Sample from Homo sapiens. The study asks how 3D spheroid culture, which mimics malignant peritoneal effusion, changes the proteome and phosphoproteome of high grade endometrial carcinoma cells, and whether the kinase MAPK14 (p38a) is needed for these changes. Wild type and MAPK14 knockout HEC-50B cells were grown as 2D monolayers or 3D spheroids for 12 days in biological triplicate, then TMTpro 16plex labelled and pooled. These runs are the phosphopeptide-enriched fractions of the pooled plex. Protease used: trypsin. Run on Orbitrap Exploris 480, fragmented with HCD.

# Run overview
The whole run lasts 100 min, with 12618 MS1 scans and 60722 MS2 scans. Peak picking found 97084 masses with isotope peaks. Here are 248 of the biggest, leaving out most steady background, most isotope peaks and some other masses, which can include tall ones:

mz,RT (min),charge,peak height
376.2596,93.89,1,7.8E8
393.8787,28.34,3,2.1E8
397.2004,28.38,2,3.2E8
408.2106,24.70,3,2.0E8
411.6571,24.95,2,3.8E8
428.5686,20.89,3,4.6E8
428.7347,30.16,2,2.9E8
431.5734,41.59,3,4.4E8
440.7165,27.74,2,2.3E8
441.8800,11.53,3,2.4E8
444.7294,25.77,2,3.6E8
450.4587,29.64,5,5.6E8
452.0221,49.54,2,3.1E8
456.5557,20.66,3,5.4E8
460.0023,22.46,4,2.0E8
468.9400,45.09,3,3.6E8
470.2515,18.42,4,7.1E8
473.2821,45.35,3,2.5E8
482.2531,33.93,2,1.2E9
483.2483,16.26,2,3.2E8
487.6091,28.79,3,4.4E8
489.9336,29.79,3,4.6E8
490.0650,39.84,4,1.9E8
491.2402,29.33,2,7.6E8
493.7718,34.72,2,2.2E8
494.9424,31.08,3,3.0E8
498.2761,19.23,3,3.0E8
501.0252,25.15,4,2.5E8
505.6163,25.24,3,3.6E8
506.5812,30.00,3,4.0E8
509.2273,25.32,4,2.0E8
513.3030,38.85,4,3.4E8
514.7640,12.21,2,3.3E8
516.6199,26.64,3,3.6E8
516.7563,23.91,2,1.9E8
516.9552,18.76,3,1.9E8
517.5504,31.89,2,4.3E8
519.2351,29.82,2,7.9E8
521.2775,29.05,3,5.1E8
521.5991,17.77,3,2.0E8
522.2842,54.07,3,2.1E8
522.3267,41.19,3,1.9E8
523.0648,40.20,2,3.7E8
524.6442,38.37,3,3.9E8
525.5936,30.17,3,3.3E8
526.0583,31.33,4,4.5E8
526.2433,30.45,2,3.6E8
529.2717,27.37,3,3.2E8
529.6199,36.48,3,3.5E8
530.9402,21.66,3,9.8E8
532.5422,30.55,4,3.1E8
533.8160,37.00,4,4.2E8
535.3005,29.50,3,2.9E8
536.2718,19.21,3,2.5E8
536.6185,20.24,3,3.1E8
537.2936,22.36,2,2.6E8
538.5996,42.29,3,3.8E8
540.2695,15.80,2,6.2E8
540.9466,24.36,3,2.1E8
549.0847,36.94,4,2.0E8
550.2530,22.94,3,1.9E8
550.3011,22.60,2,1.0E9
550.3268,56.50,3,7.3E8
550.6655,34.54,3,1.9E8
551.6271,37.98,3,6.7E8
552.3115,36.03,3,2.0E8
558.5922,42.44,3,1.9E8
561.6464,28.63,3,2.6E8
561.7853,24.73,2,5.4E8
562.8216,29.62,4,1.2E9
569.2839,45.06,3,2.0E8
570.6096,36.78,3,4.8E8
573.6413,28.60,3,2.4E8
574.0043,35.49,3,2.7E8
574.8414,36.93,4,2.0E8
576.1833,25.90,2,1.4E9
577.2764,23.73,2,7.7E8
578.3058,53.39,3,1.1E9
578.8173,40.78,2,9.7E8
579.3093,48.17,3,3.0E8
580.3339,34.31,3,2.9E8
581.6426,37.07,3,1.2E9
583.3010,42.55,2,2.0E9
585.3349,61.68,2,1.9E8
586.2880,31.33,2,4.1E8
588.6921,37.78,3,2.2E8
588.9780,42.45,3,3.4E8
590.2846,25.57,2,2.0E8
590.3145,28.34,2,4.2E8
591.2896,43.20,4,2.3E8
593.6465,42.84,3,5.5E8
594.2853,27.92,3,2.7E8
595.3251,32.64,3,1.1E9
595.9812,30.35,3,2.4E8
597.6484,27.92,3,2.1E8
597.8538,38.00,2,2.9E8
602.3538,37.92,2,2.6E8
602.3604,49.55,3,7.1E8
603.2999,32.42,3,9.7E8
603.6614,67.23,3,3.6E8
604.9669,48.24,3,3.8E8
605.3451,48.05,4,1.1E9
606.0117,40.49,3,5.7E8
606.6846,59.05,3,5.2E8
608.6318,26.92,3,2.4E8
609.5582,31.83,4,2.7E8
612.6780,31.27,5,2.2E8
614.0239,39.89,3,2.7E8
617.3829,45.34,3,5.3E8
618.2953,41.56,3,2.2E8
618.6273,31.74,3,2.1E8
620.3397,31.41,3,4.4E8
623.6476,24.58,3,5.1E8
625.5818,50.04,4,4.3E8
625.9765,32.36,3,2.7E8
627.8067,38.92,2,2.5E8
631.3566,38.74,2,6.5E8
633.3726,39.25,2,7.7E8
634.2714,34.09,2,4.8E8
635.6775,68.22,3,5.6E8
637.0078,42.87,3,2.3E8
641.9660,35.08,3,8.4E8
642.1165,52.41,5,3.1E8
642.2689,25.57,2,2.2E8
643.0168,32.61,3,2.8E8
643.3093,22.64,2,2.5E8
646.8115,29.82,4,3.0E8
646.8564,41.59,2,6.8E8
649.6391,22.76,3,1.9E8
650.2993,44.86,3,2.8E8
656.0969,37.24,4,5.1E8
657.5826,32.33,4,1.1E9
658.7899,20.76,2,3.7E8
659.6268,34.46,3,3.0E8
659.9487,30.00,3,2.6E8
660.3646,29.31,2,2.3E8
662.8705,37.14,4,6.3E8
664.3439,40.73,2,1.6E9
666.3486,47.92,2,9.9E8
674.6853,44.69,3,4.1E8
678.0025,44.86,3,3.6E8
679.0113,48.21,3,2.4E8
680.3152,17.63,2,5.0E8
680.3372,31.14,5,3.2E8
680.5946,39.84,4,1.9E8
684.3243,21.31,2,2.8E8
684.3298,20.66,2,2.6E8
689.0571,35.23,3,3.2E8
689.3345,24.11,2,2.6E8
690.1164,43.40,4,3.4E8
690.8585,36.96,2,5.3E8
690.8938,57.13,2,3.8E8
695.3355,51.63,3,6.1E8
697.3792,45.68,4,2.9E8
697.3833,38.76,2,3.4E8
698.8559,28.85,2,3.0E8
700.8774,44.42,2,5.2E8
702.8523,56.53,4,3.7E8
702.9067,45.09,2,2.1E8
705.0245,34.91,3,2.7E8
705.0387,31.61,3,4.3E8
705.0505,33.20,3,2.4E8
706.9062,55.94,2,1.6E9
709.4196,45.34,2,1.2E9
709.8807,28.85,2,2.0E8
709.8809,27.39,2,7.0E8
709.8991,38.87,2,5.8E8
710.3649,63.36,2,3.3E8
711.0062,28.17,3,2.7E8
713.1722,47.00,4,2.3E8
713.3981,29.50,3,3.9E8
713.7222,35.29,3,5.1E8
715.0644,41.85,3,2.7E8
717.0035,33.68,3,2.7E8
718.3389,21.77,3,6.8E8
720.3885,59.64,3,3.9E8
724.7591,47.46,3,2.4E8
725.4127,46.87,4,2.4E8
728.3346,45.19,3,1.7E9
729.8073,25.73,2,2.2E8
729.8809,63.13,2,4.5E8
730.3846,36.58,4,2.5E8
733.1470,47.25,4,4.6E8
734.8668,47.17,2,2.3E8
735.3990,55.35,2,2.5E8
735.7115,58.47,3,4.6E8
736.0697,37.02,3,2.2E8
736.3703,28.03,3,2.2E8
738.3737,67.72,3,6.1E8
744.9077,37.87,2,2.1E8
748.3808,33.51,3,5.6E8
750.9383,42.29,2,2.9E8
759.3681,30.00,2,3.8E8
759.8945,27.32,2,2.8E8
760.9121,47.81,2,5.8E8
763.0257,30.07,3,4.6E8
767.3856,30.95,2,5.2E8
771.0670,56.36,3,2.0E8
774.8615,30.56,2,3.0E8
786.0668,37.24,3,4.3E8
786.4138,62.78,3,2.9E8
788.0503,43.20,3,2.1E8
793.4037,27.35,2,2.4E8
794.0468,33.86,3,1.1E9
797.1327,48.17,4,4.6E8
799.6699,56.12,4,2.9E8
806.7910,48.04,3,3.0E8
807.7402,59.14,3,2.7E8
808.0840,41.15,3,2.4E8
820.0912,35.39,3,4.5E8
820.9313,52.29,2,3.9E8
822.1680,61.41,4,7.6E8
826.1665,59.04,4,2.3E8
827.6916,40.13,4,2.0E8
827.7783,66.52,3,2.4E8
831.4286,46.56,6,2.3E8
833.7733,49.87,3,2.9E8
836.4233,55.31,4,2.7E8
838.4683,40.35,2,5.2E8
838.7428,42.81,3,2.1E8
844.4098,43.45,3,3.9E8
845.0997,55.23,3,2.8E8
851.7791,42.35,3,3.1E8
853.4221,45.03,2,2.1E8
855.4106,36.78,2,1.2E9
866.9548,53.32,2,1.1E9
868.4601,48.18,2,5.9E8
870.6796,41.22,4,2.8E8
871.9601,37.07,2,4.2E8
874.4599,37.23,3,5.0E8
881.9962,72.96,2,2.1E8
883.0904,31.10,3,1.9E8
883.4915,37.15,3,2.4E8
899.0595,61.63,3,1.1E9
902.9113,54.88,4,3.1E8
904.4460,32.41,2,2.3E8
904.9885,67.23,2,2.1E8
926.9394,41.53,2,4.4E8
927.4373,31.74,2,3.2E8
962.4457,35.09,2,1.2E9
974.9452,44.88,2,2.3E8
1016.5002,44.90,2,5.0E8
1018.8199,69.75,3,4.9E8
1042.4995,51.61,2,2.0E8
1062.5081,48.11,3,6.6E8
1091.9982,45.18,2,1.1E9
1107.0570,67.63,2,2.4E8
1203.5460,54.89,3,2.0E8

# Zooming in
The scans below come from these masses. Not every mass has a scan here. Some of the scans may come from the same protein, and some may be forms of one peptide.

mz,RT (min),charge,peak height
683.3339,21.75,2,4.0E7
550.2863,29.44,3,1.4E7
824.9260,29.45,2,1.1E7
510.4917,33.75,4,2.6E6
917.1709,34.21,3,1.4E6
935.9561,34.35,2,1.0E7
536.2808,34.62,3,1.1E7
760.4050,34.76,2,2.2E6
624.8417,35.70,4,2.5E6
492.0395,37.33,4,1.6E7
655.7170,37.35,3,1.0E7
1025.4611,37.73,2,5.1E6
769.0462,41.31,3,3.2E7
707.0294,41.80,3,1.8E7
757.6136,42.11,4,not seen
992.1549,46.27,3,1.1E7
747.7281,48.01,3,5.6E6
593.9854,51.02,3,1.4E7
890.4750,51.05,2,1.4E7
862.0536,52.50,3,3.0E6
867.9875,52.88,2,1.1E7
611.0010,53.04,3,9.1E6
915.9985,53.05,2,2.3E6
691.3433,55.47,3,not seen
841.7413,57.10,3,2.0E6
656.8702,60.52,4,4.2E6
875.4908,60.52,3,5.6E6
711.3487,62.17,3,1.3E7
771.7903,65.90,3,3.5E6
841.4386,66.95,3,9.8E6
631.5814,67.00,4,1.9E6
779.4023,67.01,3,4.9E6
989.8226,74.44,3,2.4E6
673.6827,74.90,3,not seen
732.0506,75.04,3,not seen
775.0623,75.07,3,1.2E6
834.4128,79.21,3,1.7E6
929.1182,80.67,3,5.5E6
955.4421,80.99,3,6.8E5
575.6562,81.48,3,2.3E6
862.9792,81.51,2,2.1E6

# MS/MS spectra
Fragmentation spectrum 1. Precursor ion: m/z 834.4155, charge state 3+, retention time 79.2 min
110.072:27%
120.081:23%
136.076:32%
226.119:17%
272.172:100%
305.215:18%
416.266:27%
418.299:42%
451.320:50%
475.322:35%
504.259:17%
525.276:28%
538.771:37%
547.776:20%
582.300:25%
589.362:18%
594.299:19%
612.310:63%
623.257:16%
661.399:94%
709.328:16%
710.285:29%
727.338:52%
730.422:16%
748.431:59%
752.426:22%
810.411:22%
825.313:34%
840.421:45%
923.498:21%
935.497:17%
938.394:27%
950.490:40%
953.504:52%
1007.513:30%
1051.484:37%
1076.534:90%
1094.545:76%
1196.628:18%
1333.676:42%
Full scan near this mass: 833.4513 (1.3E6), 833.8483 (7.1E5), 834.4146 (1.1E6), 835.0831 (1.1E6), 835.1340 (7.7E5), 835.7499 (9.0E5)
Annotated peaks: y2 +PR (272.172), y5 +PSS(ph) (623.257), y6 +S (710.285), y7 +D (825.313), y8 +L (938.394), y9 +L (1051.484), b1 +(tmtpro)-L (418.299), b2 +G (475.322), b3 +W (661.399), b4 +S (748.431), b6 +SD (950.490), b7 +G (1007.513), b8 +S (1094.545), y5-98 (525.276), y6-98 (612.310), y7-98 (727.338), y8-98 (840.421), y9-98 (953.504), y12-98 (1196.628), b4-18 (730.422), b8-18 (1076.534), b11-18 (1333.676), whole tag (305.215)
Sequence: (tmtpro)-LGWSSDGSLGSVLLDSPSS(ph)PR 95%
From: LIM domain-containing protein 1 (LIMD1, Q9UGP4)

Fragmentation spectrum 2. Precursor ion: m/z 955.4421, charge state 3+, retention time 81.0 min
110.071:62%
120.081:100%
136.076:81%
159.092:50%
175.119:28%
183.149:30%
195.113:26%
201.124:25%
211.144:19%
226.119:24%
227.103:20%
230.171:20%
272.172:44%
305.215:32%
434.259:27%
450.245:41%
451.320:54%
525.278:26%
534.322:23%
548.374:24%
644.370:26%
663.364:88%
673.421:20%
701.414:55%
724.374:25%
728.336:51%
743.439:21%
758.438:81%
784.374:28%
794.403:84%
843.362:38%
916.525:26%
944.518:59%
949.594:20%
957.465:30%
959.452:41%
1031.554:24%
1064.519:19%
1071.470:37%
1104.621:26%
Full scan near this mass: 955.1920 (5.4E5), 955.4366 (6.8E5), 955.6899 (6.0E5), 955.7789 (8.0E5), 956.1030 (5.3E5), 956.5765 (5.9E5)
Annotated peaks: y1 +R (175.119), y2 +P (272.172), b1 +(tmtpro)-E (434.259), b4 +GPL (701.414), b5 +G (758.438), b6 +W (944.518), b7 +S (1031.554), y5-98 (525.278), a4 (673.421), a6 (916.525), imm(W) (159.092), whole tag (305.215)
Sequence: (tmtpro)-EGPLGWSSDGSLGSVLLDS(ph)PSS(ph)PR 65%; else (tmtpro)-EGPLGWSSDGSLGSVLLDS(ph)PS(ph)SPR 15%; else anything else 20%
Localization is not certain.
From: LIM domain-containing protein 1 (LIMD1, Q9UGP4), if the peptide is right

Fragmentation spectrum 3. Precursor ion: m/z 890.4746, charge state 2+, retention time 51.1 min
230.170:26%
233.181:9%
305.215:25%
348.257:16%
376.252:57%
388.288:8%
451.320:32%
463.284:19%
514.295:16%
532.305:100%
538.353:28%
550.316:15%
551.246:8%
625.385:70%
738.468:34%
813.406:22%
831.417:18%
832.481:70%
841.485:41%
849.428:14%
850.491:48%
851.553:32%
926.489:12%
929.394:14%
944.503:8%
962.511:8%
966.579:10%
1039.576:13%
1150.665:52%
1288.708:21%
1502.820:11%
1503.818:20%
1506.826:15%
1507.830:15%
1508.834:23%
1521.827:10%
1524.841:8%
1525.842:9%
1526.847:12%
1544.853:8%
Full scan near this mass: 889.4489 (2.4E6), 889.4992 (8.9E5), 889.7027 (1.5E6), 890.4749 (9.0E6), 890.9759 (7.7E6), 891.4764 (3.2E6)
Annotated peaks: y1 +K(tmtpro) (451.320), y2 +S (538.353), y3 +S (625.385), y4 +I (738.468), y5 +I (851.553), y6 +D (966.579), y8 +PS (1150.665), b1 +(tmtpro)-A (376.252), b2 +S (463.284), b6 (929.394), b3-98 (532.305), b6-98 (831.417), b7-98 (944.503), a1 (348.257), precursor-98^2 (841.485), whole tag (305.215)
Sequence: (tmtpro)-ASS(ph)PSDIISSK(tmtpro) 85%; else (tmtpro)-ASSPS(ph)DIISSK(tmtpro) 10%
Localization is not certain.
From: Zinc finger protein 608 (ZNF608, Q9ULD9)

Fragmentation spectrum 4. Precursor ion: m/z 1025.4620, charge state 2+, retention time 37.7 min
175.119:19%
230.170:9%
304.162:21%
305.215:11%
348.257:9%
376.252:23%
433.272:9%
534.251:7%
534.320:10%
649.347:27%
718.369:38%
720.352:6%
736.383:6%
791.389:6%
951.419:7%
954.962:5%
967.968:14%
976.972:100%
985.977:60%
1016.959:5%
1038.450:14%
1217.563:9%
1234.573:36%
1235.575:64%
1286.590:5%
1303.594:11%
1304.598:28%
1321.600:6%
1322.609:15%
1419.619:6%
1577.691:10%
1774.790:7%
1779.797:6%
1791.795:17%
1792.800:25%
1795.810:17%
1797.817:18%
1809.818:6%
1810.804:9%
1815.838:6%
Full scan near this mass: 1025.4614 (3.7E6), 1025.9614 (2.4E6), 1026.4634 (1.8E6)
Annotated peaks: y1 +R (175.119), y2 +E (304.162), y4 +TE (534.251), y6 +SV (720.352), y7 +A (791.389), y8 +C(cam) (951.419), y9 +S (1038.450), y11 +PV (1234.573), b1 +(tmtpro)-A (376.252), b2 +G (433.272), b3 +T (534.320), b4 +D (649.347), y12-98 (1303.594), b5-98 (718.369), a1 (348.257), whole tag (305.215)
Sequence: (tmtpro)-AGTDS(ph)PVSC(cam)ASVTEER 99%
From: Cell division cycle-associated protein 2 (CDCA2, Q69YH5)

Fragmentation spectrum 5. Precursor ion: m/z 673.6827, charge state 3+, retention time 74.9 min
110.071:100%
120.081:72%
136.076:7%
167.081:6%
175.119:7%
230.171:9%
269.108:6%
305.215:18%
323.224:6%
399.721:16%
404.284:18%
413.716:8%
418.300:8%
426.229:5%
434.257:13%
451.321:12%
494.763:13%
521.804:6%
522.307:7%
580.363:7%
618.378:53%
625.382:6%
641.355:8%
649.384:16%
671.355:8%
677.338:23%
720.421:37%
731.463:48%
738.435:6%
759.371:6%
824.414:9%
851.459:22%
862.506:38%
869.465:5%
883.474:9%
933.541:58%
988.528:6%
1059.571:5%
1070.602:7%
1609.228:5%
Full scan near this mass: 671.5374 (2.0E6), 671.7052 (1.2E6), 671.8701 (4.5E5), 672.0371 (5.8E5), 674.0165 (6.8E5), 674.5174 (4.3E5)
Annotated peaks: y2 +K(tmtpro)E (580.363), b1 +(tmtpro)-V (404.284), b3 +VD (618.378), b4 +L (731.463), b5 +M (862.506), b6 +A (933.541), b7 +H (1070.602), y3-98 (649.384), y4-98 (720.421), y5-98 (851.459), y6-98 (988.528), y6-98^2 (494.763), b10-98^2 (671.355), internal-HM (269.108), imm(H) (110.071), whole tag (305.215)
Sequence: (tmtpro)-VVDLMAHMAS(ph)K(tmtpro)E 99%
From: Glyceraldehyde-3-phosphate dehydrogenase (GAPDH, P04406)

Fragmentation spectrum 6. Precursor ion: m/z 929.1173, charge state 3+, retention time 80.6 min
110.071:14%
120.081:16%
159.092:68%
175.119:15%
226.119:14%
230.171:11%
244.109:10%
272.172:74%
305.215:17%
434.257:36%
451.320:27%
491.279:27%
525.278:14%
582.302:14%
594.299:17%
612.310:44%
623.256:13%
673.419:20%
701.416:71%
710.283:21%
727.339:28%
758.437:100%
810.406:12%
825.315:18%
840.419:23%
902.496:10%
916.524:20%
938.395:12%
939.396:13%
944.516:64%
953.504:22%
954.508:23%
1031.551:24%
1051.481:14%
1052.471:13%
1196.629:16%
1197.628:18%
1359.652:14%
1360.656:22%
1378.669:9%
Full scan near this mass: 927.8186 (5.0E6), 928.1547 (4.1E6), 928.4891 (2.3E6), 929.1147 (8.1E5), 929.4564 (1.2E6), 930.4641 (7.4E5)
Annotated peaks: y1 +R (175.119), y2 +P (272.172), y5 +PSS(ph) (623.256), y6 +S (710.283), y7 +D (825.315), y8 +L (938.395), y9 +L (1051.481), b1 +(tmtpro)-E (434.257), b2 +G (491.279), b4 +PL (701.416), b5 +G (758.437), b6 +W (944.516), b7 +S (1031.551), y5-98 (525.278), y6-98 (612.310), y7-98 (727.339), y8-98 (840.419), y9-98 (953.504), y12-98 (1196.629), b11-18 (1359.652), a4 (673.419), a6 (916.524), internal-GW (244.109), imm(W) (159.092), whole tag (305.215), y8+i (939.396), y9-98+i (954.508), y12-98+i (1197.628), b11-18+i (1360.656)
Sequence: (tmtpro)-EGPLGWSSDGSLGSVLLDSPSS(ph)PR as its M+1 isotope 90%; else (tmtpro)-EGPLGWSSDGSLGSVLLDSPS(ph)SPR as its M+1 isotope 10%
Localization is not certain.
From: LIM domain-containing protein 1 (LIMD1, Q9UGP4)

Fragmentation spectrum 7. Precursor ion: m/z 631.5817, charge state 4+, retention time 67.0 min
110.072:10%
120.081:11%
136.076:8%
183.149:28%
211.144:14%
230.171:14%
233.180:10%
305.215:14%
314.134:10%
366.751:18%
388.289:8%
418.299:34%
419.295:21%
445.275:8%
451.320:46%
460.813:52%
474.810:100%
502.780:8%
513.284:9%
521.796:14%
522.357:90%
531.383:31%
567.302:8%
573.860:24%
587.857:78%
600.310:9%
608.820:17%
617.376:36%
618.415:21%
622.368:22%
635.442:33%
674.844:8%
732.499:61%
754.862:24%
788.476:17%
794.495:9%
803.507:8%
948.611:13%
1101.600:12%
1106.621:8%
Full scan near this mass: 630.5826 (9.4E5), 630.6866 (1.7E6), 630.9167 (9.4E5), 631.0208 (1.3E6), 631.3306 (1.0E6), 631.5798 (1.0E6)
Annotated peaks: y1 +K(tmtpro) (451.320), y2 +A (522.357), y3 +L (635.442), y4 +P (732.499), y4^2 (366.751), b1 +(tmtpro)-I (418.299), b2 +I (531.383), b3 +S (618.415), whole tag (305.215)
Sequence: (tmtpro)-IISNAS(ph)C(cam)TTNC(cam)LAPLAK(tmtpro) as its M+1 isotope 80%; else (tmtpro)-IISNASC(cam)T(ph)TNC(cam)LAPLAK(tmtpro) as its M+1 isotope 10%
Localization is not certain.
From: Glyceraldehyde-3-phosphate dehydrogenase (GAPDH, P04406)

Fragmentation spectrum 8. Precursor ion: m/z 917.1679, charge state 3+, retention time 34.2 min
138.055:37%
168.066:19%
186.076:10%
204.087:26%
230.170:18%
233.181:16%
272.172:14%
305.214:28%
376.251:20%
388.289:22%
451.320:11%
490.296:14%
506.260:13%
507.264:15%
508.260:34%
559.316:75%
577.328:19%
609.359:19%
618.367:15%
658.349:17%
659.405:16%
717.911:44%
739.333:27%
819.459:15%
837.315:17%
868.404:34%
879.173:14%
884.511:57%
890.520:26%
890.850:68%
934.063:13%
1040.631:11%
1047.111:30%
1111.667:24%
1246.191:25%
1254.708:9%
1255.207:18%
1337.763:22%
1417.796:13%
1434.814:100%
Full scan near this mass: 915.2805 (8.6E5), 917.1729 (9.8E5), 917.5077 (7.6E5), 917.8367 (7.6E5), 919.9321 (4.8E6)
Annotated peaks: y2 +PR (272.172), y7 (1040.631), y8 +A (1111.667), y10 +PE (1337.763), y11 +P (1434.814), y11^2 (717.911), y12^2 +K(tmtpro) (934.063), y14^2 +PE (1047.111), b1 +(tmtpro)-A (376.251), b2 +N (490.296), b6^2 (658.349), y11-17 (1417.796), b3-98 (559.316), b6-98^2 (609.359), precursor-98^3 (884.511), internal-PEK(tmtpro) (659.405), whole tag (305.214)
Sequence: (tmtpro)-ANS(ph)PEK(tmtpro)PPEAGAAHK(tmtpro)PR 99%
From: Leucine-rich repeat and WD repeat-containing protein 1 (LRWD1, Q9UFC0)

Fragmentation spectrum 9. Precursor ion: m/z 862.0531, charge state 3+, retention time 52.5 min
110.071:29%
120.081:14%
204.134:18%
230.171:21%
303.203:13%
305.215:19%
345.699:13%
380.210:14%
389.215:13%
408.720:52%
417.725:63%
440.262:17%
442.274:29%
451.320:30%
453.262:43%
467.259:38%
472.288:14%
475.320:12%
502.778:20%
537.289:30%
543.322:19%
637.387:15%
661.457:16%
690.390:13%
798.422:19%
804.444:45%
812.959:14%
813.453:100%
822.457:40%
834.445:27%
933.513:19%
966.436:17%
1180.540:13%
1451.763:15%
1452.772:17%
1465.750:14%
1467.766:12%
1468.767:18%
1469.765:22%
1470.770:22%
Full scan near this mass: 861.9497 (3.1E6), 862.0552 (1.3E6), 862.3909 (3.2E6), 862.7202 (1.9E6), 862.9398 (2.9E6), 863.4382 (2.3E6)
Annotated peaks: no ion series assigned
Sequence: unknown

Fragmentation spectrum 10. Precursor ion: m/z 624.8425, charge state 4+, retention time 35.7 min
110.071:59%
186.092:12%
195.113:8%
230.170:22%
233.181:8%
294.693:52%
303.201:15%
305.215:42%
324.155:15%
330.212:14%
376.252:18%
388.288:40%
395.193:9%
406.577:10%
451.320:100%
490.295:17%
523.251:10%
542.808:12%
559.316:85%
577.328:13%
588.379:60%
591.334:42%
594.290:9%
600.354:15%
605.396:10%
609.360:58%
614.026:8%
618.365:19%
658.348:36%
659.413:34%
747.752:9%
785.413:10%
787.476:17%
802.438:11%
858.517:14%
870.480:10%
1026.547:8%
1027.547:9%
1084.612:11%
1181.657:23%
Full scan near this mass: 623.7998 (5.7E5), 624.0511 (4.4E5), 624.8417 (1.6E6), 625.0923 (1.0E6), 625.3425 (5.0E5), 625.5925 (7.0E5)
Against scan 8, the neutral mass is about 253.14 Da lighter. Recurring here: that scan's b1, b2 and b6^2. Shifted by that mass, divided by the ion's charge: scan 8's y7 to 787.476 (y5 here), y8 to 858.517 (y6 here), y10 to 1084.612 (y8 here), y11 to 1181.657 (y9 here), y11^2 to 591.334 (y9^2 here).
Annotated peaks: y1 +K(tmtpro) (451.320), y2 +H (588.379), y2^2 (294.693), y3 +A (659.413), y3^2 (330.212), y5 +GA (787.476), y6 +A (858.517), y8 +PE (1084.612), y8^2 (542.808), y9 +P (1181.657), y9^2 (591.334), y12^3 +PEK(tmtpro) (614.026), b1 +(tmtpro)-A (376.252), b2 +N (490.295), b6^2 (658.348), b3-98 (559.316), b5-98 (785.413), b6-98^2 (609.360), b12-98^2 (870.480), precursor-98^4 (600.354), internal-PP (195.113), internal-PPE (324.155), internal-PPEA (395.193), internal-PPEAGA (523.251), imm(H) (110.071), whole tag (305.215)
Sequence: (tmtpro)-ANS(ph)PEK(tmtpro)PPEAGAAHK(tmtpro) 99%
From: Leucine-rich repeat and WD repeat-containing protein 1 (LRWD1, Q9UFC0)

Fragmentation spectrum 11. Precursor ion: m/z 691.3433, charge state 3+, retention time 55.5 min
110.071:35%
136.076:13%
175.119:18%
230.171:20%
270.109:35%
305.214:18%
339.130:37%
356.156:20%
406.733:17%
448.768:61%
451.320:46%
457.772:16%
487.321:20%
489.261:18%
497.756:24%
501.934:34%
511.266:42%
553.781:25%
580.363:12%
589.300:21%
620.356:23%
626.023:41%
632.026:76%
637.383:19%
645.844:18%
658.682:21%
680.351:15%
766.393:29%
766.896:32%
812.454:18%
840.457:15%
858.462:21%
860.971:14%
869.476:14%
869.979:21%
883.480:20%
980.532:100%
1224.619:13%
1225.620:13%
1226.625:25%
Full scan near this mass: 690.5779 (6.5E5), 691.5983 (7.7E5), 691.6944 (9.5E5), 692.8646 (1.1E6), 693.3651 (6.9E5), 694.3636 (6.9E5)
Annotated peaks: y1 +R (175.119), y7 (883.480), y8 +P (980.532), b2-98 (487.321), b6-98^2 (497.756), precursor-98^3 (658.682), whole tag (305.214)
Sequence: (tmtpro)-S(ph)LPSRS(ph)PPITPNWR 65%; else (tmtpro)-SLPS(ph)RS(ph)PPITPNWR 15%; else (tmtpro)-S(ph)LPS(ph)RSPPITPNWR 10%
Localization is not certain.
From: Tyrosine-protein phosphatase non-receptor type 3 (PTPN3, P26045)

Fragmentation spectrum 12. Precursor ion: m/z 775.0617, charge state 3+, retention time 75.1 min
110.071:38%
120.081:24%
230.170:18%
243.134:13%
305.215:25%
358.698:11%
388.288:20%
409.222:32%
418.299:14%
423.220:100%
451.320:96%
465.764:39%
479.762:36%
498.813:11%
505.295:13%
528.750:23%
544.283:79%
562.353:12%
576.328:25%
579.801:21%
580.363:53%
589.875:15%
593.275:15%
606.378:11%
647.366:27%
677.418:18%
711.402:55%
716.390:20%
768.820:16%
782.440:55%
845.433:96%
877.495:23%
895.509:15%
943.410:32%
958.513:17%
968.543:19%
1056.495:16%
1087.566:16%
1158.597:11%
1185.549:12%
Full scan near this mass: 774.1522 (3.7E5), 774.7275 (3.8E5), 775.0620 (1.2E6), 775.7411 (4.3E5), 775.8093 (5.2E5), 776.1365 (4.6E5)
Annotated peaks: y1 +K(tmtpro) (451.320), y2 +E (580.363), y3 +M (711.402), y4 +A (782.440), y6 +SV (968.543), b2 +(tmtpro)-EA (505.295), b3 +A (576.328), b4 +A (647.366), b6 +S(ph)E (943.410), b7 +I (1056.495), y2-18 (562.353), b5-98 (716.390), b6-98 (845.433), b7-98 (958.513), b8-98 (1087.566), b9-98 (1158.597), internal-EI (243.134), whole tag (305.215)
Sequence: (tmtpro)-EAAAS(ph)EIEAVSVAMEK(tmtpro) 99%
From: DNA excision repair protein ERCC-5 (ERCC5, P28715)

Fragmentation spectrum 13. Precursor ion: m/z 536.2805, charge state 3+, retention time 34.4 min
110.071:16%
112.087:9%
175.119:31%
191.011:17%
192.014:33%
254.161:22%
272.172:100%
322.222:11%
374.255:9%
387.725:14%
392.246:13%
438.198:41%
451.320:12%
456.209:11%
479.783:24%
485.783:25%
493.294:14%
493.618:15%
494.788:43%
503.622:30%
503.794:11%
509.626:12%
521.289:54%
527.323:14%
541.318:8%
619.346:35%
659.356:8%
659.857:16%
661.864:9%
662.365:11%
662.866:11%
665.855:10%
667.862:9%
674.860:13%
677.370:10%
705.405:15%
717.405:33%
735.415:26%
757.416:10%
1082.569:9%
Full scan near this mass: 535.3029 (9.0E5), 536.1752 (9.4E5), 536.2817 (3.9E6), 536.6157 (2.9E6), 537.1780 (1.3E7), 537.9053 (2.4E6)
Annotated peaks: y1 +R (175.119), y2 +P (272.172), b1 +(tmtpro)-S (392.246), b2 +E (521.289), b4^2 +PR (387.725), b7^2 +PPI (541.318), y2-18 (254.161), y7-98 (735.415), y9-98^2 (494.788), b4-17 (757.416), b9-98^2 (619.346), a2 (493.294), precursor-98^3 (503.622), imm(R-17) (112.087)
Sequence: (tmtpro)-SEPRPPISS(ph)PR 98%
From: Rab11 family-interacting protein 1 (RAB11FIP1, Q6WKZ4)

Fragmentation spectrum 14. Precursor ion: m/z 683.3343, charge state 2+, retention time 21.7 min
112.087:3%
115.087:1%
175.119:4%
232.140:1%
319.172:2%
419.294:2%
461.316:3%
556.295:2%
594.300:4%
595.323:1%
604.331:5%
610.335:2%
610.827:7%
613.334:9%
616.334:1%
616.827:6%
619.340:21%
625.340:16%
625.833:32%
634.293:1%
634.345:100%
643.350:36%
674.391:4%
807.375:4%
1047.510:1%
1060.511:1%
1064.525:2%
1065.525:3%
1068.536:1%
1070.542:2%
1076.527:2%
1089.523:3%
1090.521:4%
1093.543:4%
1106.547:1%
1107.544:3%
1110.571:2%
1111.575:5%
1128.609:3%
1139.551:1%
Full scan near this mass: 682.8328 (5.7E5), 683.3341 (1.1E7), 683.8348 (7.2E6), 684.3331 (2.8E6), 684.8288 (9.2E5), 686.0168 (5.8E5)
Annotated peaks: y1 +R (175.119), y2 +G (232.140), y3 +S (319.172), y5 +FQ (594.300), b1 +(tmtpro)-R (461.316), y8-98 (807.375), b4-98 (674.391), precursor-98^2 (634.345), imm(R-17) (112.087)
Sequence: (tmtpro)-RGSS(ph)FQSGR 70%; else (tmtpro)-RGS(ph)SFQSGR 25%
Localization is not certain.
From: Exocyst complex component 2 (EXOC2, Q96KP1)

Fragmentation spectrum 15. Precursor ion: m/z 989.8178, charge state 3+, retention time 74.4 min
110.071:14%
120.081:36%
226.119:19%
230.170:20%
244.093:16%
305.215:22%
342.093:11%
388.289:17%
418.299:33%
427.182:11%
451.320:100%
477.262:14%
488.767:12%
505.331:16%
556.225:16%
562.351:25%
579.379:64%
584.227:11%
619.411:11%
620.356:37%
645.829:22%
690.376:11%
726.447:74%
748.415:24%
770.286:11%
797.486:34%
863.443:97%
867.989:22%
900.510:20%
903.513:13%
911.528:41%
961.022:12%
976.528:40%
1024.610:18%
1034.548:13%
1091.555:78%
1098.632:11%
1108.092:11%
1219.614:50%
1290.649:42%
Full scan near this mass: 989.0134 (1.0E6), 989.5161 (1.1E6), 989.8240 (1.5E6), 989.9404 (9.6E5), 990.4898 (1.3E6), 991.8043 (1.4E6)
Annotated peaks: y1 +K(tmtpro) (451.320), y2 +Q (579.379), y3 +F (726.447), y4 +A (797.486), y5 +N (911.528), y6 +L (1024.610), b1 +(tmtpro)-L (418.299), b2 +S (505.331), b3 +D (620.356), b4 +Q (748.415), b5 +D (863.443), b6 +L (976.528), b7 +D (1091.555), b8 +Q (1219.614), b9 +A (1290.649), y2-17 (562.351), internal-DQ (244.093), imm(F) (120.081), whole tag (305.215)
Sequence: (tmtpro)-LSDQDLDQALS(ph)DEELNAFQK(tmtpro) 99%
From: Mitochondrial Rho GTPase 2 (RHOT2, Q8IXI1)

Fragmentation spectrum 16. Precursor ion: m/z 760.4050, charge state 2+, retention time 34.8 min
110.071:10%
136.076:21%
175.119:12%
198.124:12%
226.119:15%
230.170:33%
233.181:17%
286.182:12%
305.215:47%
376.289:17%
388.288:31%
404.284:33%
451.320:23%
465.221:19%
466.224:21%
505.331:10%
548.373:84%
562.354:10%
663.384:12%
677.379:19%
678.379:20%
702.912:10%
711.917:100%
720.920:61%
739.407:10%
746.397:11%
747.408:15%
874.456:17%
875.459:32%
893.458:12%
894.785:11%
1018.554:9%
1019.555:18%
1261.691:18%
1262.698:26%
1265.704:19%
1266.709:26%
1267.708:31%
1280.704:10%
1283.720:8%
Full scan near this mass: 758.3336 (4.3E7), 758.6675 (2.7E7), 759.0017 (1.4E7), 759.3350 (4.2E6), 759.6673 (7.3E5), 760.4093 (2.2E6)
Annotated peaks: y1 +K(tmtpro) (451.320), y2 +P (548.373), b1 +(tmtpro)-V (404.284), b2 +T (505.331), b3 +G (562.354), b4 +D (677.379), y7-98 (1018.554), b5-98 (746.397), b6-98 (874.456), a1 (376.289), whole tag (305.215)
Sequence: (tmtpro)-VTGDS(ph)QPK(tmtpro) 99%
From: Signal recognition particle subunit SRP72 (SRP72, O76094)

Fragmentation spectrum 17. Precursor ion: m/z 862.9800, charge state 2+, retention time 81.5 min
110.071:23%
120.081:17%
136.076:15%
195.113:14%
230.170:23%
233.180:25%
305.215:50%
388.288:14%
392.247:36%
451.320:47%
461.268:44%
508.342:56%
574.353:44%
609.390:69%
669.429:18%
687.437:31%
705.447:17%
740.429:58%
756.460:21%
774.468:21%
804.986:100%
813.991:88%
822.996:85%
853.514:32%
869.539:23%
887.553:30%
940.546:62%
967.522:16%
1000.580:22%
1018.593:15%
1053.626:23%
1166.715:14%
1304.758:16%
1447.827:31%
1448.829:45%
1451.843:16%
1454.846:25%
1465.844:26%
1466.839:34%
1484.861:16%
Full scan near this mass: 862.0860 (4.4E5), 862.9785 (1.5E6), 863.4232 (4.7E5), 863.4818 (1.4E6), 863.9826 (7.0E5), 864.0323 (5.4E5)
Annotated peaks: y1 +K(tmtpro) (451.320), y2 +G (508.342), y3 +T (609.390), y4 +M (740.429), y5 +L (853.514), y6 +S (940.546), y7 +L (1053.626), y8 +L (1166.715), b1 +(tmtpro)-S (392.247), b2-98 (461.268), b3-98 (574.353), b4-98 (687.437), b5-98 (774.468), b6-98 (887.553), b6-18 (967.522), b7-98 (1018.593), precursor-98^2 (813.991), whole tag (305.215)
Sequence: (tmtpro)-SS(ph)LLSLMTGK(tmtpro) 98%
From: Rab11 family-interacting protein 1 (RAB11FIP1, Q6WKZ4)

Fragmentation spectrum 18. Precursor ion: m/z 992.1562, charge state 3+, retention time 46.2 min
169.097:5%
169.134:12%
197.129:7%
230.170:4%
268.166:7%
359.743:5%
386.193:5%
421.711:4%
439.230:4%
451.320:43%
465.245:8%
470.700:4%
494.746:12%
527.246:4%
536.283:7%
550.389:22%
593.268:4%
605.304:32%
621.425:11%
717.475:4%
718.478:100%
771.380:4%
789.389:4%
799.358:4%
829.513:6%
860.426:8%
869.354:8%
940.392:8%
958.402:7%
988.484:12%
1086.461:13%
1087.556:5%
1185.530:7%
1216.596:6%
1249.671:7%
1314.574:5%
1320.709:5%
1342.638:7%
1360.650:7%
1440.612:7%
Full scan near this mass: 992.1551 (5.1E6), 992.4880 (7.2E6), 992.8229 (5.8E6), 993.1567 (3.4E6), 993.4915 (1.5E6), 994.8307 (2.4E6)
Annotated peaks: y1 +K(tmtpro) (451.320), y2 +V (550.389), y3 +A (621.425), y4 +P (718.478), y4^2 (359.743), y10 (1249.671), y11 +A (1320.709), b1 +(tmtpro)-C(cam) (465.245), b2 +A (536.283), b6 (958.402), b7 +Q (1086.461), b8 +V (1185.530), b9 +E (1314.574), y5-17 (829.513), b3-98 (605.304), b5-98 (789.389), b5-18 (869.354), b6-98 (860.426), b6-18 (940.392), b7-98 (988.484), b8-98 (1087.556), b9-98 (1216.596), b11-98 (1360.650), b11-18 (1440.612), internal-PA (169.097), internal-PV-28 (169.134), internal-PV (197.129), internal-PVA (268.166), internal-PVAGSD (527.246)
Sequence: (tmtpro)-C(cam)AS(ph)PSAQVEGSPVAGSDGSQPAVK(tmtpro) 99%
From: Leucine-rich repeat and WD repeat-containing protein 1 (LRWD1, Q9UFC0)

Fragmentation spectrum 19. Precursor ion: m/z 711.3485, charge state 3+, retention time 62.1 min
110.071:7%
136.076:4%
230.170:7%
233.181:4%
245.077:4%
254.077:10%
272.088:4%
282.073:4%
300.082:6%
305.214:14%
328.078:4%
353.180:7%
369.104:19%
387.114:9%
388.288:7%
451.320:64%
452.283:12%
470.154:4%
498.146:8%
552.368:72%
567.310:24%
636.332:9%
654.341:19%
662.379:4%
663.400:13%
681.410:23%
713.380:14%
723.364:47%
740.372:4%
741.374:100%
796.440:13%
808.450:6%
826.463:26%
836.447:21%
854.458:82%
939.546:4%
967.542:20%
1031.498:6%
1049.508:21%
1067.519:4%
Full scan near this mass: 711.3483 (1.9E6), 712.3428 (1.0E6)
Annotated peaks: y1 +K(tmtpro) (451.320), y2 +T (552.368), y3 +E (681.410), y4 +D (796.440), b1 +(tmtpro)-F (452.283), b2 +D (567.310), b3 +S (654.341), b4 +S (741.374), b5 +L (854.458), b6 +L (967.542), y3-18 (663.400), y7-98 (1067.519), b3-18 (636.332), b4-18 (723.364), b5-18 (836.447), a4 (713.380), a5 (826.463), a6 (939.546), internal-DE (245.077), whole tag (305.214)
Sequence: (tmtpro)-FDSSLLS(ph)SDDETK(tmtpro) 50%; else (tmtpro)-FDSSLLSS(ph)DDETK(tmtpro) 50%
Localization is not certain.
From: DNA excision repair protein ERCC-5 (ERCC5, P28715)

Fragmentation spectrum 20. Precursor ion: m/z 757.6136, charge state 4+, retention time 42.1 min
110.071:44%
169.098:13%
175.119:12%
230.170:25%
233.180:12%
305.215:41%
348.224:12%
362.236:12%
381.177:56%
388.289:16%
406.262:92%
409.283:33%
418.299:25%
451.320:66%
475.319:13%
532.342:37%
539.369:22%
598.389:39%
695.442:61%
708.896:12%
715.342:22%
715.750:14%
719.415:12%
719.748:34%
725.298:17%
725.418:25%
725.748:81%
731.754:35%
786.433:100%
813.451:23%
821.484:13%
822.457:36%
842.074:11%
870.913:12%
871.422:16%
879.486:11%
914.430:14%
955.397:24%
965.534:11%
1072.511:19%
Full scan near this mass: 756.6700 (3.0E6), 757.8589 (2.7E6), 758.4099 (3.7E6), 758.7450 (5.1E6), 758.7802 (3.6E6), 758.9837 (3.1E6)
Annotated peaks: y1 +K(tmtpro) (451.320), y2 +F (598.389), y3 +P (695.442), y3^2 (348.224), b1 +(tmtpro)-T (406.262), b5 (786.433), b13^2 (870.913), b14^2 +S (914.430), y5-98 (821.484), y7-98 (965.534), y17-98^2 (1072.511), a2 (475.319), internal-PA (169.098), internal-PPAD (381.177), imm(H) (110.071), whole tag (305.215), b13^2+i (871.422)
Sequence: (tmtpro)-TPPADPAC(cam)PEREDSHGSGS(ph)PFK(tmtpro) 85%; else anything else 15%
From: LBH domain-containing protein 1 (LBHD1, Q9BQE6)

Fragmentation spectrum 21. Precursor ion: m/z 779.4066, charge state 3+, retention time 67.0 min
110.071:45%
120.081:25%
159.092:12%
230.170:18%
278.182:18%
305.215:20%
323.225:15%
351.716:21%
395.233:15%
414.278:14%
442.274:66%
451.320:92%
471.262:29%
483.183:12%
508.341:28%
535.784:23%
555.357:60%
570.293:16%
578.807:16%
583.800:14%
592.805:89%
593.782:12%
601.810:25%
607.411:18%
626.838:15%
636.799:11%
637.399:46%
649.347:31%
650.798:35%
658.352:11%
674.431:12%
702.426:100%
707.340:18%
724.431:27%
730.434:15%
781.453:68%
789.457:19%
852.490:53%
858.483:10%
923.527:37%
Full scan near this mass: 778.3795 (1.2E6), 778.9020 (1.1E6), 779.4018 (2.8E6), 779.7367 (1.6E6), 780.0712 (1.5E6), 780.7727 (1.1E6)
Annotated peaks: y1 +K(tmtpro) (451.320), y2 +W (637.399), y3 +S (724.431), y4 +G (781.453), y5 +A (852.490), y6 +A (923.527), b1 +(tmtpro)-H (442.274), b2 +L (555.357), b2^2 (278.182), b3 +F (702.426), b3^2 (351.716), b4 +S (789.457), b4^2 (395.233), b7^2 +S(ph)TE (593.782), b8^2 +N (650.798), b9^2 +L (707.340), b5-98 (858.483), b8-98^2 (601.810), b9-98^2 (658.352), a1 (414.278), a3 (674.431), imm(H) (110.071), imm(F) (120.081), imm(W) (159.092), whole tag (305.215)
Sequence: (tmtpro)-HLFSS(ph)TENLAAGSWK(tmtpro) 65%; else (tmtpro)-HLFSST(ph)ENLAAGSWK(tmtpro) 30%
Localization is not certain.
From: Rab11 family-interacting protein 1 (RAB11FIP1, Q6WKZ4)

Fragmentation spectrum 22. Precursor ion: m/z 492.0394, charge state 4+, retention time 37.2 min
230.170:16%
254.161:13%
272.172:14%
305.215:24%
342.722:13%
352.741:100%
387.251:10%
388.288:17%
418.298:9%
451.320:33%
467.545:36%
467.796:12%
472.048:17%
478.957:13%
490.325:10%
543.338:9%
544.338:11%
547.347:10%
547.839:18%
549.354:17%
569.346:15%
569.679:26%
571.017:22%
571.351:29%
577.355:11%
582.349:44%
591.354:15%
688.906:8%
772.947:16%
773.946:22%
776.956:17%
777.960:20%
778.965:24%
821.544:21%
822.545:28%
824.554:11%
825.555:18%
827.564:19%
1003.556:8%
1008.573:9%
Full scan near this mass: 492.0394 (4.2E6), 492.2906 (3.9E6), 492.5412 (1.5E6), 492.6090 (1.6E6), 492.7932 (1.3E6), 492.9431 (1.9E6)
Annotated peaks: y1 +K(tmtpro) (451.320), y3^2 +PR (352.741), b1 +(tmtpro)-L (418.298), b3^2 +K(tmtpro)E (490.325), b4^2 +D (547.839), y4-98^2 (387.251), b5-98^2 (582.349), precursor-98^4 (467.545), whole tag (305.215), precursor-98^4+i (467.796)
Sequence: (tmtpro)-LK(tmtpro)EDS(ph)PRK(tmtpro) 85%; else anything else 15%
From: Zinc finger protein 608 (ZNF608, Q9ULD9)

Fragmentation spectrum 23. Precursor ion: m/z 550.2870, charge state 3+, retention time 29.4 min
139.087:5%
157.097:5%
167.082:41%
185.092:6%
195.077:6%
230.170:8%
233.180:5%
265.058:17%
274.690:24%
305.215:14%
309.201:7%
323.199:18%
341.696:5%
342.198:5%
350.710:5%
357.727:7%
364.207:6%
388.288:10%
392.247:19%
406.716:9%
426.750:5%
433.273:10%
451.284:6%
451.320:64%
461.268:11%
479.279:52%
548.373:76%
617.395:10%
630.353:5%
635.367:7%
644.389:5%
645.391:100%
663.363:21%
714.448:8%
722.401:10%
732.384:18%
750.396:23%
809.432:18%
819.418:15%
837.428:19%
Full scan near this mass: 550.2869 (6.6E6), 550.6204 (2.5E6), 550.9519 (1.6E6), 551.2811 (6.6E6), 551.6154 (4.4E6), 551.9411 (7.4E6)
Annotated peaks: y1 +K(tmtpro) (451.320), y2 +P (548.373), y2^2 (274.690), y4^2 +PS(ph) (406.716), b1 +(tmtpro)-S (392.247), b2 +S (479.279), b4 +PS (663.363), b5 +S (750.396), b6 +S (837.428), y3-98 (617.395), y3-98^2 (309.201), y4-98 (714.448), y4-98^2 (357.727), b2-18 (461.268), b5-18 (732.384), b6-18 (819.418), a2 (451.284), a4 (635.367), a5 (722.401), a6 (809.432), internal-SP-28 (157.097), internal-SP-18 (167.082), internal-SP (185.092), internal-PS(ph) (265.058), whole tag (305.215)
Sequence: (tmtpro)-SSPSSSPS(ph)PK(tmtpro) 99%
From: Rab11 family-interacting protein 1 (RAB11FIP1, Q6WKZ4)

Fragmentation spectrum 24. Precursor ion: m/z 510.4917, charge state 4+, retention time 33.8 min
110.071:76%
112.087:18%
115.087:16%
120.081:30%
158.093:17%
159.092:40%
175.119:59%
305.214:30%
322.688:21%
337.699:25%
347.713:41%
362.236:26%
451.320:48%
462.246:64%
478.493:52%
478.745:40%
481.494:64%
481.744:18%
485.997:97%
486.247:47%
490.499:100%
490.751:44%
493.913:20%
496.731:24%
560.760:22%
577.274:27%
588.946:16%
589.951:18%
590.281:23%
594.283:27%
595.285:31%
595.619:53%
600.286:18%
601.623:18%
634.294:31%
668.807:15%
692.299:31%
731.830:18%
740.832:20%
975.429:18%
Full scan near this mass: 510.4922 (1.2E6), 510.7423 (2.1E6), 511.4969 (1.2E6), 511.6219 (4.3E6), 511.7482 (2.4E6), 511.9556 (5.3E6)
Annotated peaks: y1 +R (175.119), y3 +TW (462.246), y4 +D (577.274), y5 +D (692.299), y8^2 +SGR (496.731), y9^2 +Q (560.760), y10^2 +F (634.294), y1-17 (158.093), y8-17 (975.429), y11-98^2 (668.807), y13-98^2 (740.832), b4-98^2 (337.699), precursor-98^4 (485.997), imm(R-17) (112.087), imm(F) (120.081), imm(W) (159.092), whole tag (305.214), precursor-98^4+i (486.247)
Sequence: (tmtpro)-RGSS(ph)FQSGRDDTWR 85%; else (tmtpro)-RGS(ph)SFQSGRDDTWR 10%
Localization is not certain.
From: Exocyst complex component 2 (EXOC2, Q96KP1)

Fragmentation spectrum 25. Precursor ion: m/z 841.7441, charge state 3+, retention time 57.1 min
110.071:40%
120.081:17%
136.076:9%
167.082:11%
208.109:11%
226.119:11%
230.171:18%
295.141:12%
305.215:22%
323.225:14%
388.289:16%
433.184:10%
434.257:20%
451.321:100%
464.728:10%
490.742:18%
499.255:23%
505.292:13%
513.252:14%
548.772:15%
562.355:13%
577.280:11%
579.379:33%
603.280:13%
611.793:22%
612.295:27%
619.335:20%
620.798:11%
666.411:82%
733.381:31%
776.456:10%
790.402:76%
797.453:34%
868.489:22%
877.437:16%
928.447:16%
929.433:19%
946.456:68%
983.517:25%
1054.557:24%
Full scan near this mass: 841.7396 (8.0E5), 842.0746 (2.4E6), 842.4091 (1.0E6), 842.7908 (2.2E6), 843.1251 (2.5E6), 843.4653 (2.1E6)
Annotated peaks: y1 +K(tmtpro) (451.321), y2 +Q (579.379), y3 +S (666.411), y4 +M (797.453), y5 +A (868.489), y6 +D (983.517), y7 +A (1054.557), b1 +(tmtpro)-E (434.257), b2 +A (505.292), b3 +N (619.335), b4 +N (733.381), b5 +G (790.402), b6 +S (877.437), y2-17 (562.355), b7-98 (946.456), internal-PAG (226.119), whole tag (305.215)
Sequence: (tmtpro)-EANNGSS(ph)PAGSLADAMSQK(tmtpro) 90%; else (tmtpro)-EANNGSSPAGS(ph)LADAMSQK(tmtpro) 5%
Localization is not certain.
From: Signal transducer and activator of transcription 5B (STAT5B, P51692)

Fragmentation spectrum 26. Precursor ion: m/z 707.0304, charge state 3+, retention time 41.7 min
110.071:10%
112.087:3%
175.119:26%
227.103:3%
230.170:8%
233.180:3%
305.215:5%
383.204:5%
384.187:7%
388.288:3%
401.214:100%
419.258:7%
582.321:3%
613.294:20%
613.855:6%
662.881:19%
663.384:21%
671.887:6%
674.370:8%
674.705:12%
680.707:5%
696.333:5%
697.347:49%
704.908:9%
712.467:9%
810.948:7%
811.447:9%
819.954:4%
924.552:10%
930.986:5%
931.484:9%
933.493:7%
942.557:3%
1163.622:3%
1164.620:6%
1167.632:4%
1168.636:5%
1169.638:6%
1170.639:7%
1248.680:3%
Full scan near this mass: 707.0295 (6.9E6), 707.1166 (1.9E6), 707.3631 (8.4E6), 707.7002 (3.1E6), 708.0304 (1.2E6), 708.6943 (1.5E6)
Annotated peaks: y1 +R (175.119), y3 +PE (401.214), y5 +PD (613.294), b1 +(tmtpro)-N (419.258), b2 +Y (582.321), b3 +D (697.347), b5^2 +PK(tmtpro) (613.855), b6^2 +V (663.384), y3-18 (383.204), y3-17 (384.187), y6-98 (696.333), y9-98^2 (662.881), b7-98^2 (704.908), b9-98^2 (810.948), precursor-98^3 (674.370), internal-PE (227.103), imm(R-17) (112.087), whole tag (305.215), precursor-98^3+i (674.705), b9-98^2+i (811.447)
Sequence: (tmtpro)-NYDPK(tmtpro)VT(ph)PDPER 99%
From: Signal recognition particle subunit SRP72 (SRP72, O76094)

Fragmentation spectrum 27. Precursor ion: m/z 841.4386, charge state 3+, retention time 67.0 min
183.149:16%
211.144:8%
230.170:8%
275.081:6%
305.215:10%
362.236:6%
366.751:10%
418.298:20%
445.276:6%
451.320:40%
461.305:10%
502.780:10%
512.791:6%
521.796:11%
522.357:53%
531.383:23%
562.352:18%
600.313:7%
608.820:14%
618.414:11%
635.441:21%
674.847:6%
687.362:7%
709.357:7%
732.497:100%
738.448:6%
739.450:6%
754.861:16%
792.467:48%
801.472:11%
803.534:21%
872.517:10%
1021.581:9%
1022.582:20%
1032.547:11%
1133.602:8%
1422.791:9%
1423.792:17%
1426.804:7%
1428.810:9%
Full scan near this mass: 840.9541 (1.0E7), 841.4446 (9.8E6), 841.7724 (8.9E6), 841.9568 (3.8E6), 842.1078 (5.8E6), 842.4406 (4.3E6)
Annotated peaks: y1 +K(tmtpro) (451.320), y2 +A (522.357), y3 +L (635.441), y4 +P (732.497), y4^2 (366.751), y5 +A (803.534), b1 +(tmtpro)-I (418.298), b2 +I (531.383), b3 +S (618.414), b6-98 (872.517), b7-98 (1032.547), b8-98 (1133.602), internal-PL-28 (183.149), internal-PL (211.144), internal-NC(cam) (275.081), whole tag (305.215)
Sequence: (tmtpro)-IISNAS(ph)C(cam)TTNC(cam)LAPLAK(tmtpro) 80%; else (tmtpro)-IISNASC(cam)T(ph)TNC(cam)LAPLAK(tmtpro) 5%; else (tmtpro)-IISNASC(cam)TT(ph)NC(cam)LAPLAK(tmtpro) 5%
Localization is not certain.
From: Glyceraldehyde-3-phosphate dehydrogenase (GAPDH, P04406)

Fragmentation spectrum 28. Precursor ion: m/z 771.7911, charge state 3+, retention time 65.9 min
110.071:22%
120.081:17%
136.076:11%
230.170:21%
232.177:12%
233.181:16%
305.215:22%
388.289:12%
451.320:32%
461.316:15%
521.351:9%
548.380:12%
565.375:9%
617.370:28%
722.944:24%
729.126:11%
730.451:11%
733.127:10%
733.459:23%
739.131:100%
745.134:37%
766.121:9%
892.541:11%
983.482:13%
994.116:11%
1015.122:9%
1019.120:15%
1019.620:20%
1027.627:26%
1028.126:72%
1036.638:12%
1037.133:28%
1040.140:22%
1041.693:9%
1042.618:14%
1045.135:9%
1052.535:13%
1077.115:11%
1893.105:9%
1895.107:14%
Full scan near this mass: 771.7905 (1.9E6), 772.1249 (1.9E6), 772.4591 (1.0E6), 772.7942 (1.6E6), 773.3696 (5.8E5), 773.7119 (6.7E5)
Annotated peaks: y1 +K(tmtpro) (451.320), y4 +TGK(tmtpro) (1041.693), y4^2 (521.351), b1 +(tmtpro)-R (461.316), b3-98 (617.370), b4-98 (730.451), precursor-98^3 (739.131), precursor-17^3 (766.121), whole tag (305.215)
Sequence: (tmtpro)-RSS(ph)LLSLMTGK(tmtpro)K(tmtpro) 45%; else (tmtpro)-RS(ph)SLLSLMTGK(tmtpro)K(tmtpro) 30%; else (tmtpro)-RSSLLS(ph)LMTGK(tmtpro)K(tmtpro) 10%
Localization is not certain.
From: Rab11 family-interacting protein 1 (RAB11FIP1, Q6WKZ4)

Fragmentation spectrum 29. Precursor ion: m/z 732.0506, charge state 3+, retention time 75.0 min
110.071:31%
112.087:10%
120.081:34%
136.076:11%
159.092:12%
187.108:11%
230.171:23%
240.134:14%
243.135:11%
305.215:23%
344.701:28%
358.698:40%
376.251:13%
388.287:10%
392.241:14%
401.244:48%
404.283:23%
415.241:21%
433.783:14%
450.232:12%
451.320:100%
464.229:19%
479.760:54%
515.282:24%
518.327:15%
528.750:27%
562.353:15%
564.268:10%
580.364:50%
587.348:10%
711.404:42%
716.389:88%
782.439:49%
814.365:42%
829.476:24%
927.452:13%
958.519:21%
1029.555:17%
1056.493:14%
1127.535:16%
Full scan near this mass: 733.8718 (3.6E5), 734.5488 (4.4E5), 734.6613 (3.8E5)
Compared with scan 12, this peptide measures about 129.03 Da lighter. Shared peaks include scan 12's y1, y2, y3 and y4. Moved by the same mass: scan 12's b4 to 518.327 (b3 here), b6 to 814.365 (b5 here), b7 to 927.452 (b6 here).
Annotated peaks: y1 +K(tmtpro) (451.320), y2 +E (580.364), y3 +M (711.404), y4 +A (782.439), b1 +(tmtpro)-A (376.251), b3 +AA (518.327), b5 +S(ph)E (814.365), b6 +I (927.452), b7 +E (1056.493), b8 +A (1127.535), y2-18 (562.353), b4-98 (587.348), b5-98 (716.389), b6-98 (829.476), b7-98 (958.519), b8-98 (1029.555), internal-VS (187.108), internal-EI (243.135), whole tag (305.215)
Sequence: (tmtpro)-AAAS(ph)EIEAVSVAMEK(tmtpro) 99%
From: DNA excision repair protein ERCC-5 (ERCC5, P28715)

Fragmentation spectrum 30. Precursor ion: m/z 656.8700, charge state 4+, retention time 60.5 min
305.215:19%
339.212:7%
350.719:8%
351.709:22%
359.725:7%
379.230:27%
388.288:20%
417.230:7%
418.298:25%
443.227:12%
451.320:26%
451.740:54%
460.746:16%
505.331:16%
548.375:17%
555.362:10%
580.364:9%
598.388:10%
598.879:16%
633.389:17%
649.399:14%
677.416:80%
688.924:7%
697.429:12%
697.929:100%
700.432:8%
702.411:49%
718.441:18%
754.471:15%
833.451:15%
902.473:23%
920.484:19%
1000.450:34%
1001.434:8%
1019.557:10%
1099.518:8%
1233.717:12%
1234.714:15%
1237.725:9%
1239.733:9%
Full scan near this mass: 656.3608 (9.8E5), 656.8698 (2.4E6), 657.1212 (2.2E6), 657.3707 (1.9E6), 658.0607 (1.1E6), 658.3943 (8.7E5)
Annotated peaks: y1 +K(tmtpro) (451.320), y2 +E (580.364), y3 +P (677.416), y3^2 (339.212), y4^2 +K(tmtpro) (555.362), y5^2 +S (598.879), y6^2 +T (649.399), y7^2 +P (697.929), y8^2 +L (754.471), b1 +(tmtpro)-L (418.298), b2 +S (505.331), b3 +Q (633.389), y7-18^2 (688.924), b4-98 (702.411), b5-98 (833.451), b6-98 (920.484), b6-18 (1000.450), b6-17 (1001.434), b7-98 (1019.557), b7-18 (1099.518), internal-PTSK(tmtpro) (718.441), whole tag (305.215)
Sequence: (tmtpro)-LSQS(ph)MSVLPTSK(tmtpro)PEK(tmtpro) 99%
From: Rab11 family-interacting protein 1 (RAB11FIP1, Q6WKZ4)

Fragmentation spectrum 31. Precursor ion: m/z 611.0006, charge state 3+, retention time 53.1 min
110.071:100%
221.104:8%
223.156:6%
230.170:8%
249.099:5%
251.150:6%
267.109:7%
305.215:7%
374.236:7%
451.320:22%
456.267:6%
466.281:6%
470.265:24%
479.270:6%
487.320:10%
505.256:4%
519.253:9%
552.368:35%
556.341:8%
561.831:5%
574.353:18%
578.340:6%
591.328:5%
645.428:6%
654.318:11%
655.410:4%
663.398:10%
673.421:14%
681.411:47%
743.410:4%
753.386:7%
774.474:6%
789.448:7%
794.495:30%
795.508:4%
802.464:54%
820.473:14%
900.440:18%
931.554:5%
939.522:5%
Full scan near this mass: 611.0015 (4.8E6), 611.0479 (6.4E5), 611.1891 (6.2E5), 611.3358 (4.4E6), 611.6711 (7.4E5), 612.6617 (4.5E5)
Annotated peaks: y1 +K(tmtpro) (451.320), y2 +T (552.368), y3 +E (681.411), y4 +L (794.495), y5 +H (931.554), y5^2 (466.281), b5 (900.440), b6^2 +H (519.253), y3-18 (663.398), b2-98 (487.320), b3-98 (574.353), b3-18 (654.318), b4-98 (673.421), b4-18 (753.386), b5-98 (802.464), b6-98 (939.522), b6-98^2 (470.265), b8-98^2 (591.328), precursor-98^3 (578.340), internal-HL-28 (223.156), internal-EH-18 (249.099), internal-HL (251.150), internal-EH (267.109), imm(H) (110.071), whole tag (305.215)
Sequence: (tmtpro)-S(ph)LSVEHLETK(tmtpro) 98%
From: Tyrosine-protein phosphatase non-receptor type 3 (PTPN3, P26045)

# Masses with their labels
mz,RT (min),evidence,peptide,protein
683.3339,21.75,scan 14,(tmtpro)-RGSS(ph)FQSGR (site uncertain),EXOC2
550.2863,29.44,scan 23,(tmtpro)-SSPSSSPS(ph)PK(tmtpro),RAB11FIP1
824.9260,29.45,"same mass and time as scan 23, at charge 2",(tmtpro)-SSPSSSPS(ph)PK(tmtpro),RAB11FIP1
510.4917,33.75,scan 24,(tmtpro)-RGSS(ph)FQSGRDDTWR (site uncertain),EXOC2
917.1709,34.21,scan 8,(tmtpro)-ANS(ph)PEK(tmtpro)PPEAGAAHK(tmtpro)PR,LRWD1
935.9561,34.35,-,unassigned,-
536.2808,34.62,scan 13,(tmtpro)-SEPRPPISS(ph)PR,RAB11FIP1
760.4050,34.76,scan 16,(tmtpro)-VTGDS(ph)QPK(tmtpro),SRP72
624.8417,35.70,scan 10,(tmtpro)-ANS(ph)PEK(tmtpro)PPEAGAAHK(tmtpro),LRWD1
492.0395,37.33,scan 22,(tmtpro)-LK(tmtpro)EDS(ph)PRK(tmtpro),ZNF608
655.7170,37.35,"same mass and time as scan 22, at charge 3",(tmtpro)-LK(tmtpro)EDS(ph)PRK(tmtpro),ZNF608
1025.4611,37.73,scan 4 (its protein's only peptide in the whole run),(tmtpro)-AGTDS(ph)PVSC(cam)ASVTEER,CDCA2 (rests on one peptide)
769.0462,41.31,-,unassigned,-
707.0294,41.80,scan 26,(tmtpro)-NYDPK(tmtpro)VT(ph)PDPER,SRP72
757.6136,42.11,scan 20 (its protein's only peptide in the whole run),(tmtpro)-TPPADPAC(cam)PEREDSHGSGS(ph)PFK(tmtpro),LBHD1 (rests on one peptide)
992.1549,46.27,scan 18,(tmtpro)-C(cam)AS(ph)PSAQVEGSPVAGSDGSQPAVK(tmtpro),LRWD1
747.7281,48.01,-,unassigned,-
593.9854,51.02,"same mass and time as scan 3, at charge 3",(tmtpro)-ASS(ph)PSDIISSK(tmtpro) (site uncertain),ZNF608
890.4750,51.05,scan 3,(tmtpro)-ASS(ph)PSDIISSK(tmtpro) (site uncertain),ZNF608
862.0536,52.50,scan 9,unassigned,-
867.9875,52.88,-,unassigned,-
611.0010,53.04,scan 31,(tmtpro)-S(ph)LSVEHLETK(tmtpro),PTPN3
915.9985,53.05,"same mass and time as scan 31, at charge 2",(tmtpro)-S(ph)LSVEHLETK(tmtpro),PTPN3
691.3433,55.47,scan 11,(tmtpro)-S(ph)LPSRS(ph)PPITPNWR (site uncertain),PTPN3
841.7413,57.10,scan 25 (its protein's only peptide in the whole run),(tmtpro)-EANNGSS(ph)PAGSLADAMSQK(tmtpro) (site uncertain),STAT5B (rests on one peptide)
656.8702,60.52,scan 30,(tmtpro)-LSQS(ph)MSVLPTSK(tmtpro)PEK(tmtpro),RAB11FIP1
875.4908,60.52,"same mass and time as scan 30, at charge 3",(tmtpro)-LSQS(ph)MSVLPTSK(tmtpro)PEK(tmtpro),RAB11FIP1
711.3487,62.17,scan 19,(tmtpro)-FDSSLLS(ph)SDDETK(tmtpro) (site uncertain),ERCC5
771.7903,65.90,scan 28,(tmtpro)-RSS(ph)LLSLMTGK(tmtpro)K(tmtpro) (site uncertain),RAB11FIP1
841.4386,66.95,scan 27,(tmtpro)-IISNAS(ph)C(cam)TTNC(cam)LAPLAK(tmtpro) (site uncertain),GAPDH
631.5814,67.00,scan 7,(tmtpro)-IISNAS(ph)C(cam)TTNC(cam)LAPLAK(tmtpro) as its M+1 isotope (site uncertain),GAPDH
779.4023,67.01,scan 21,(tmtpro)-HLFSS(ph)TENLAAGSWK(tmtpro) (site uncertain),RAB11FIP1
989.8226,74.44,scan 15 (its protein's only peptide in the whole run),(tmtpro)-LSDQDLDQALS(ph)DEELNAFQK(tmtpro),RHOT2 (rests on one peptide)
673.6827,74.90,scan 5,(tmtpro)-VVDLMAHMAS(ph)K(tmtpro)E,GAPDH
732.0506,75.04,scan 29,(tmtpro)-AAAS(ph)EIEAVSVAMEK(tmtpro),ERCC5
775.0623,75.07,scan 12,(tmtpro)-EAAAS(ph)EIEAVSVAMEK(tmtpro),ERCC5
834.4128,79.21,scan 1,(tmtpro)-LGWSSDGSLGSVLLDSPSS(ph)PR,LIMD1
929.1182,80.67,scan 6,(tmtpro)-EGPLGWSSDGSLGSVLLDSPSS(ph)PR as its M+1 isotope (site uncertain),LIMD1
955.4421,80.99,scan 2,(tmtpro)-EGPLGWSSDGSLGSVLLDS(ph)PSS(ph)PR (uncertain),"LIMD1, if the peptide is right"
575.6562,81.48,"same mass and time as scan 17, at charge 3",(tmtpro)-SS(ph)LLSLMTGK(tmtpro),RAB11FIP1
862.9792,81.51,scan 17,(tmtpro)-SS(ph)LLSLMTGK(tmtpro),RAB11FIP1

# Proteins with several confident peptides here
- Scans 1 and 6: 2 peptides of LIM domain-containing protein 1 (LIMD1, Q9UGP4). These scans cover residues 403-426 of its 676 residues. Scan 2 may belong here too.
- Scans 3 and 22: 2 peptides of Zinc finger protein 608 (ZNF608, Q9ULD9). These scans cover residues 962-972 and 1266-1273 of its 1512 residues.
- Scans 5, 7 and 27: 2 peptides of Glyceraldehyde-3-phosphate dehydrogenase (GAPDH, P04406). These scans cover residues 146-162 and 324-335 of its 335 residues.
- Scans 8, 10 and 18: 3 peptides of Leucine-rich repeat and WD repeat-containing protein 1 (LRWD1, Q9UFC0). These scans cover residues 210-226 and 249-272 of its 647 residues.
- Scans 11 and 31: 2 peptides of Tyrosine-protein phosphatase non-receptor type 3 (PTPN3, P26045). These scans cover residues 357-380 of its 913 residues.
- Scans 12, 19 and 29: 3 peptides of DNA excision repair protein ERCC-5 (ERCC5, P28715). These scans cover residues 556-568 and 1028-1043 of its 1186 residues.
- Scans 13, 17, 21, 23, 28 and 30: 6 peptides of Rab11 family-interacting protein 1 (RAB11FIP1, Q6WKZ4). These scans cover residues 231-245, 338-347, 353-367, 433-444 and 521-531 of its 1283 residues.
- Scans 14 and 24: 2 peptides of Exocyst complex component 2 (EXOC2, Q96KP1). These scans cover residues 429-442 of its 924 residues.
- Scans 16 and 26: 2 peptides of Signal recognition particle subunit SRP72 (SRP72, O76094). These scans cover residues 537-544 and 565-576 of its 671 residues.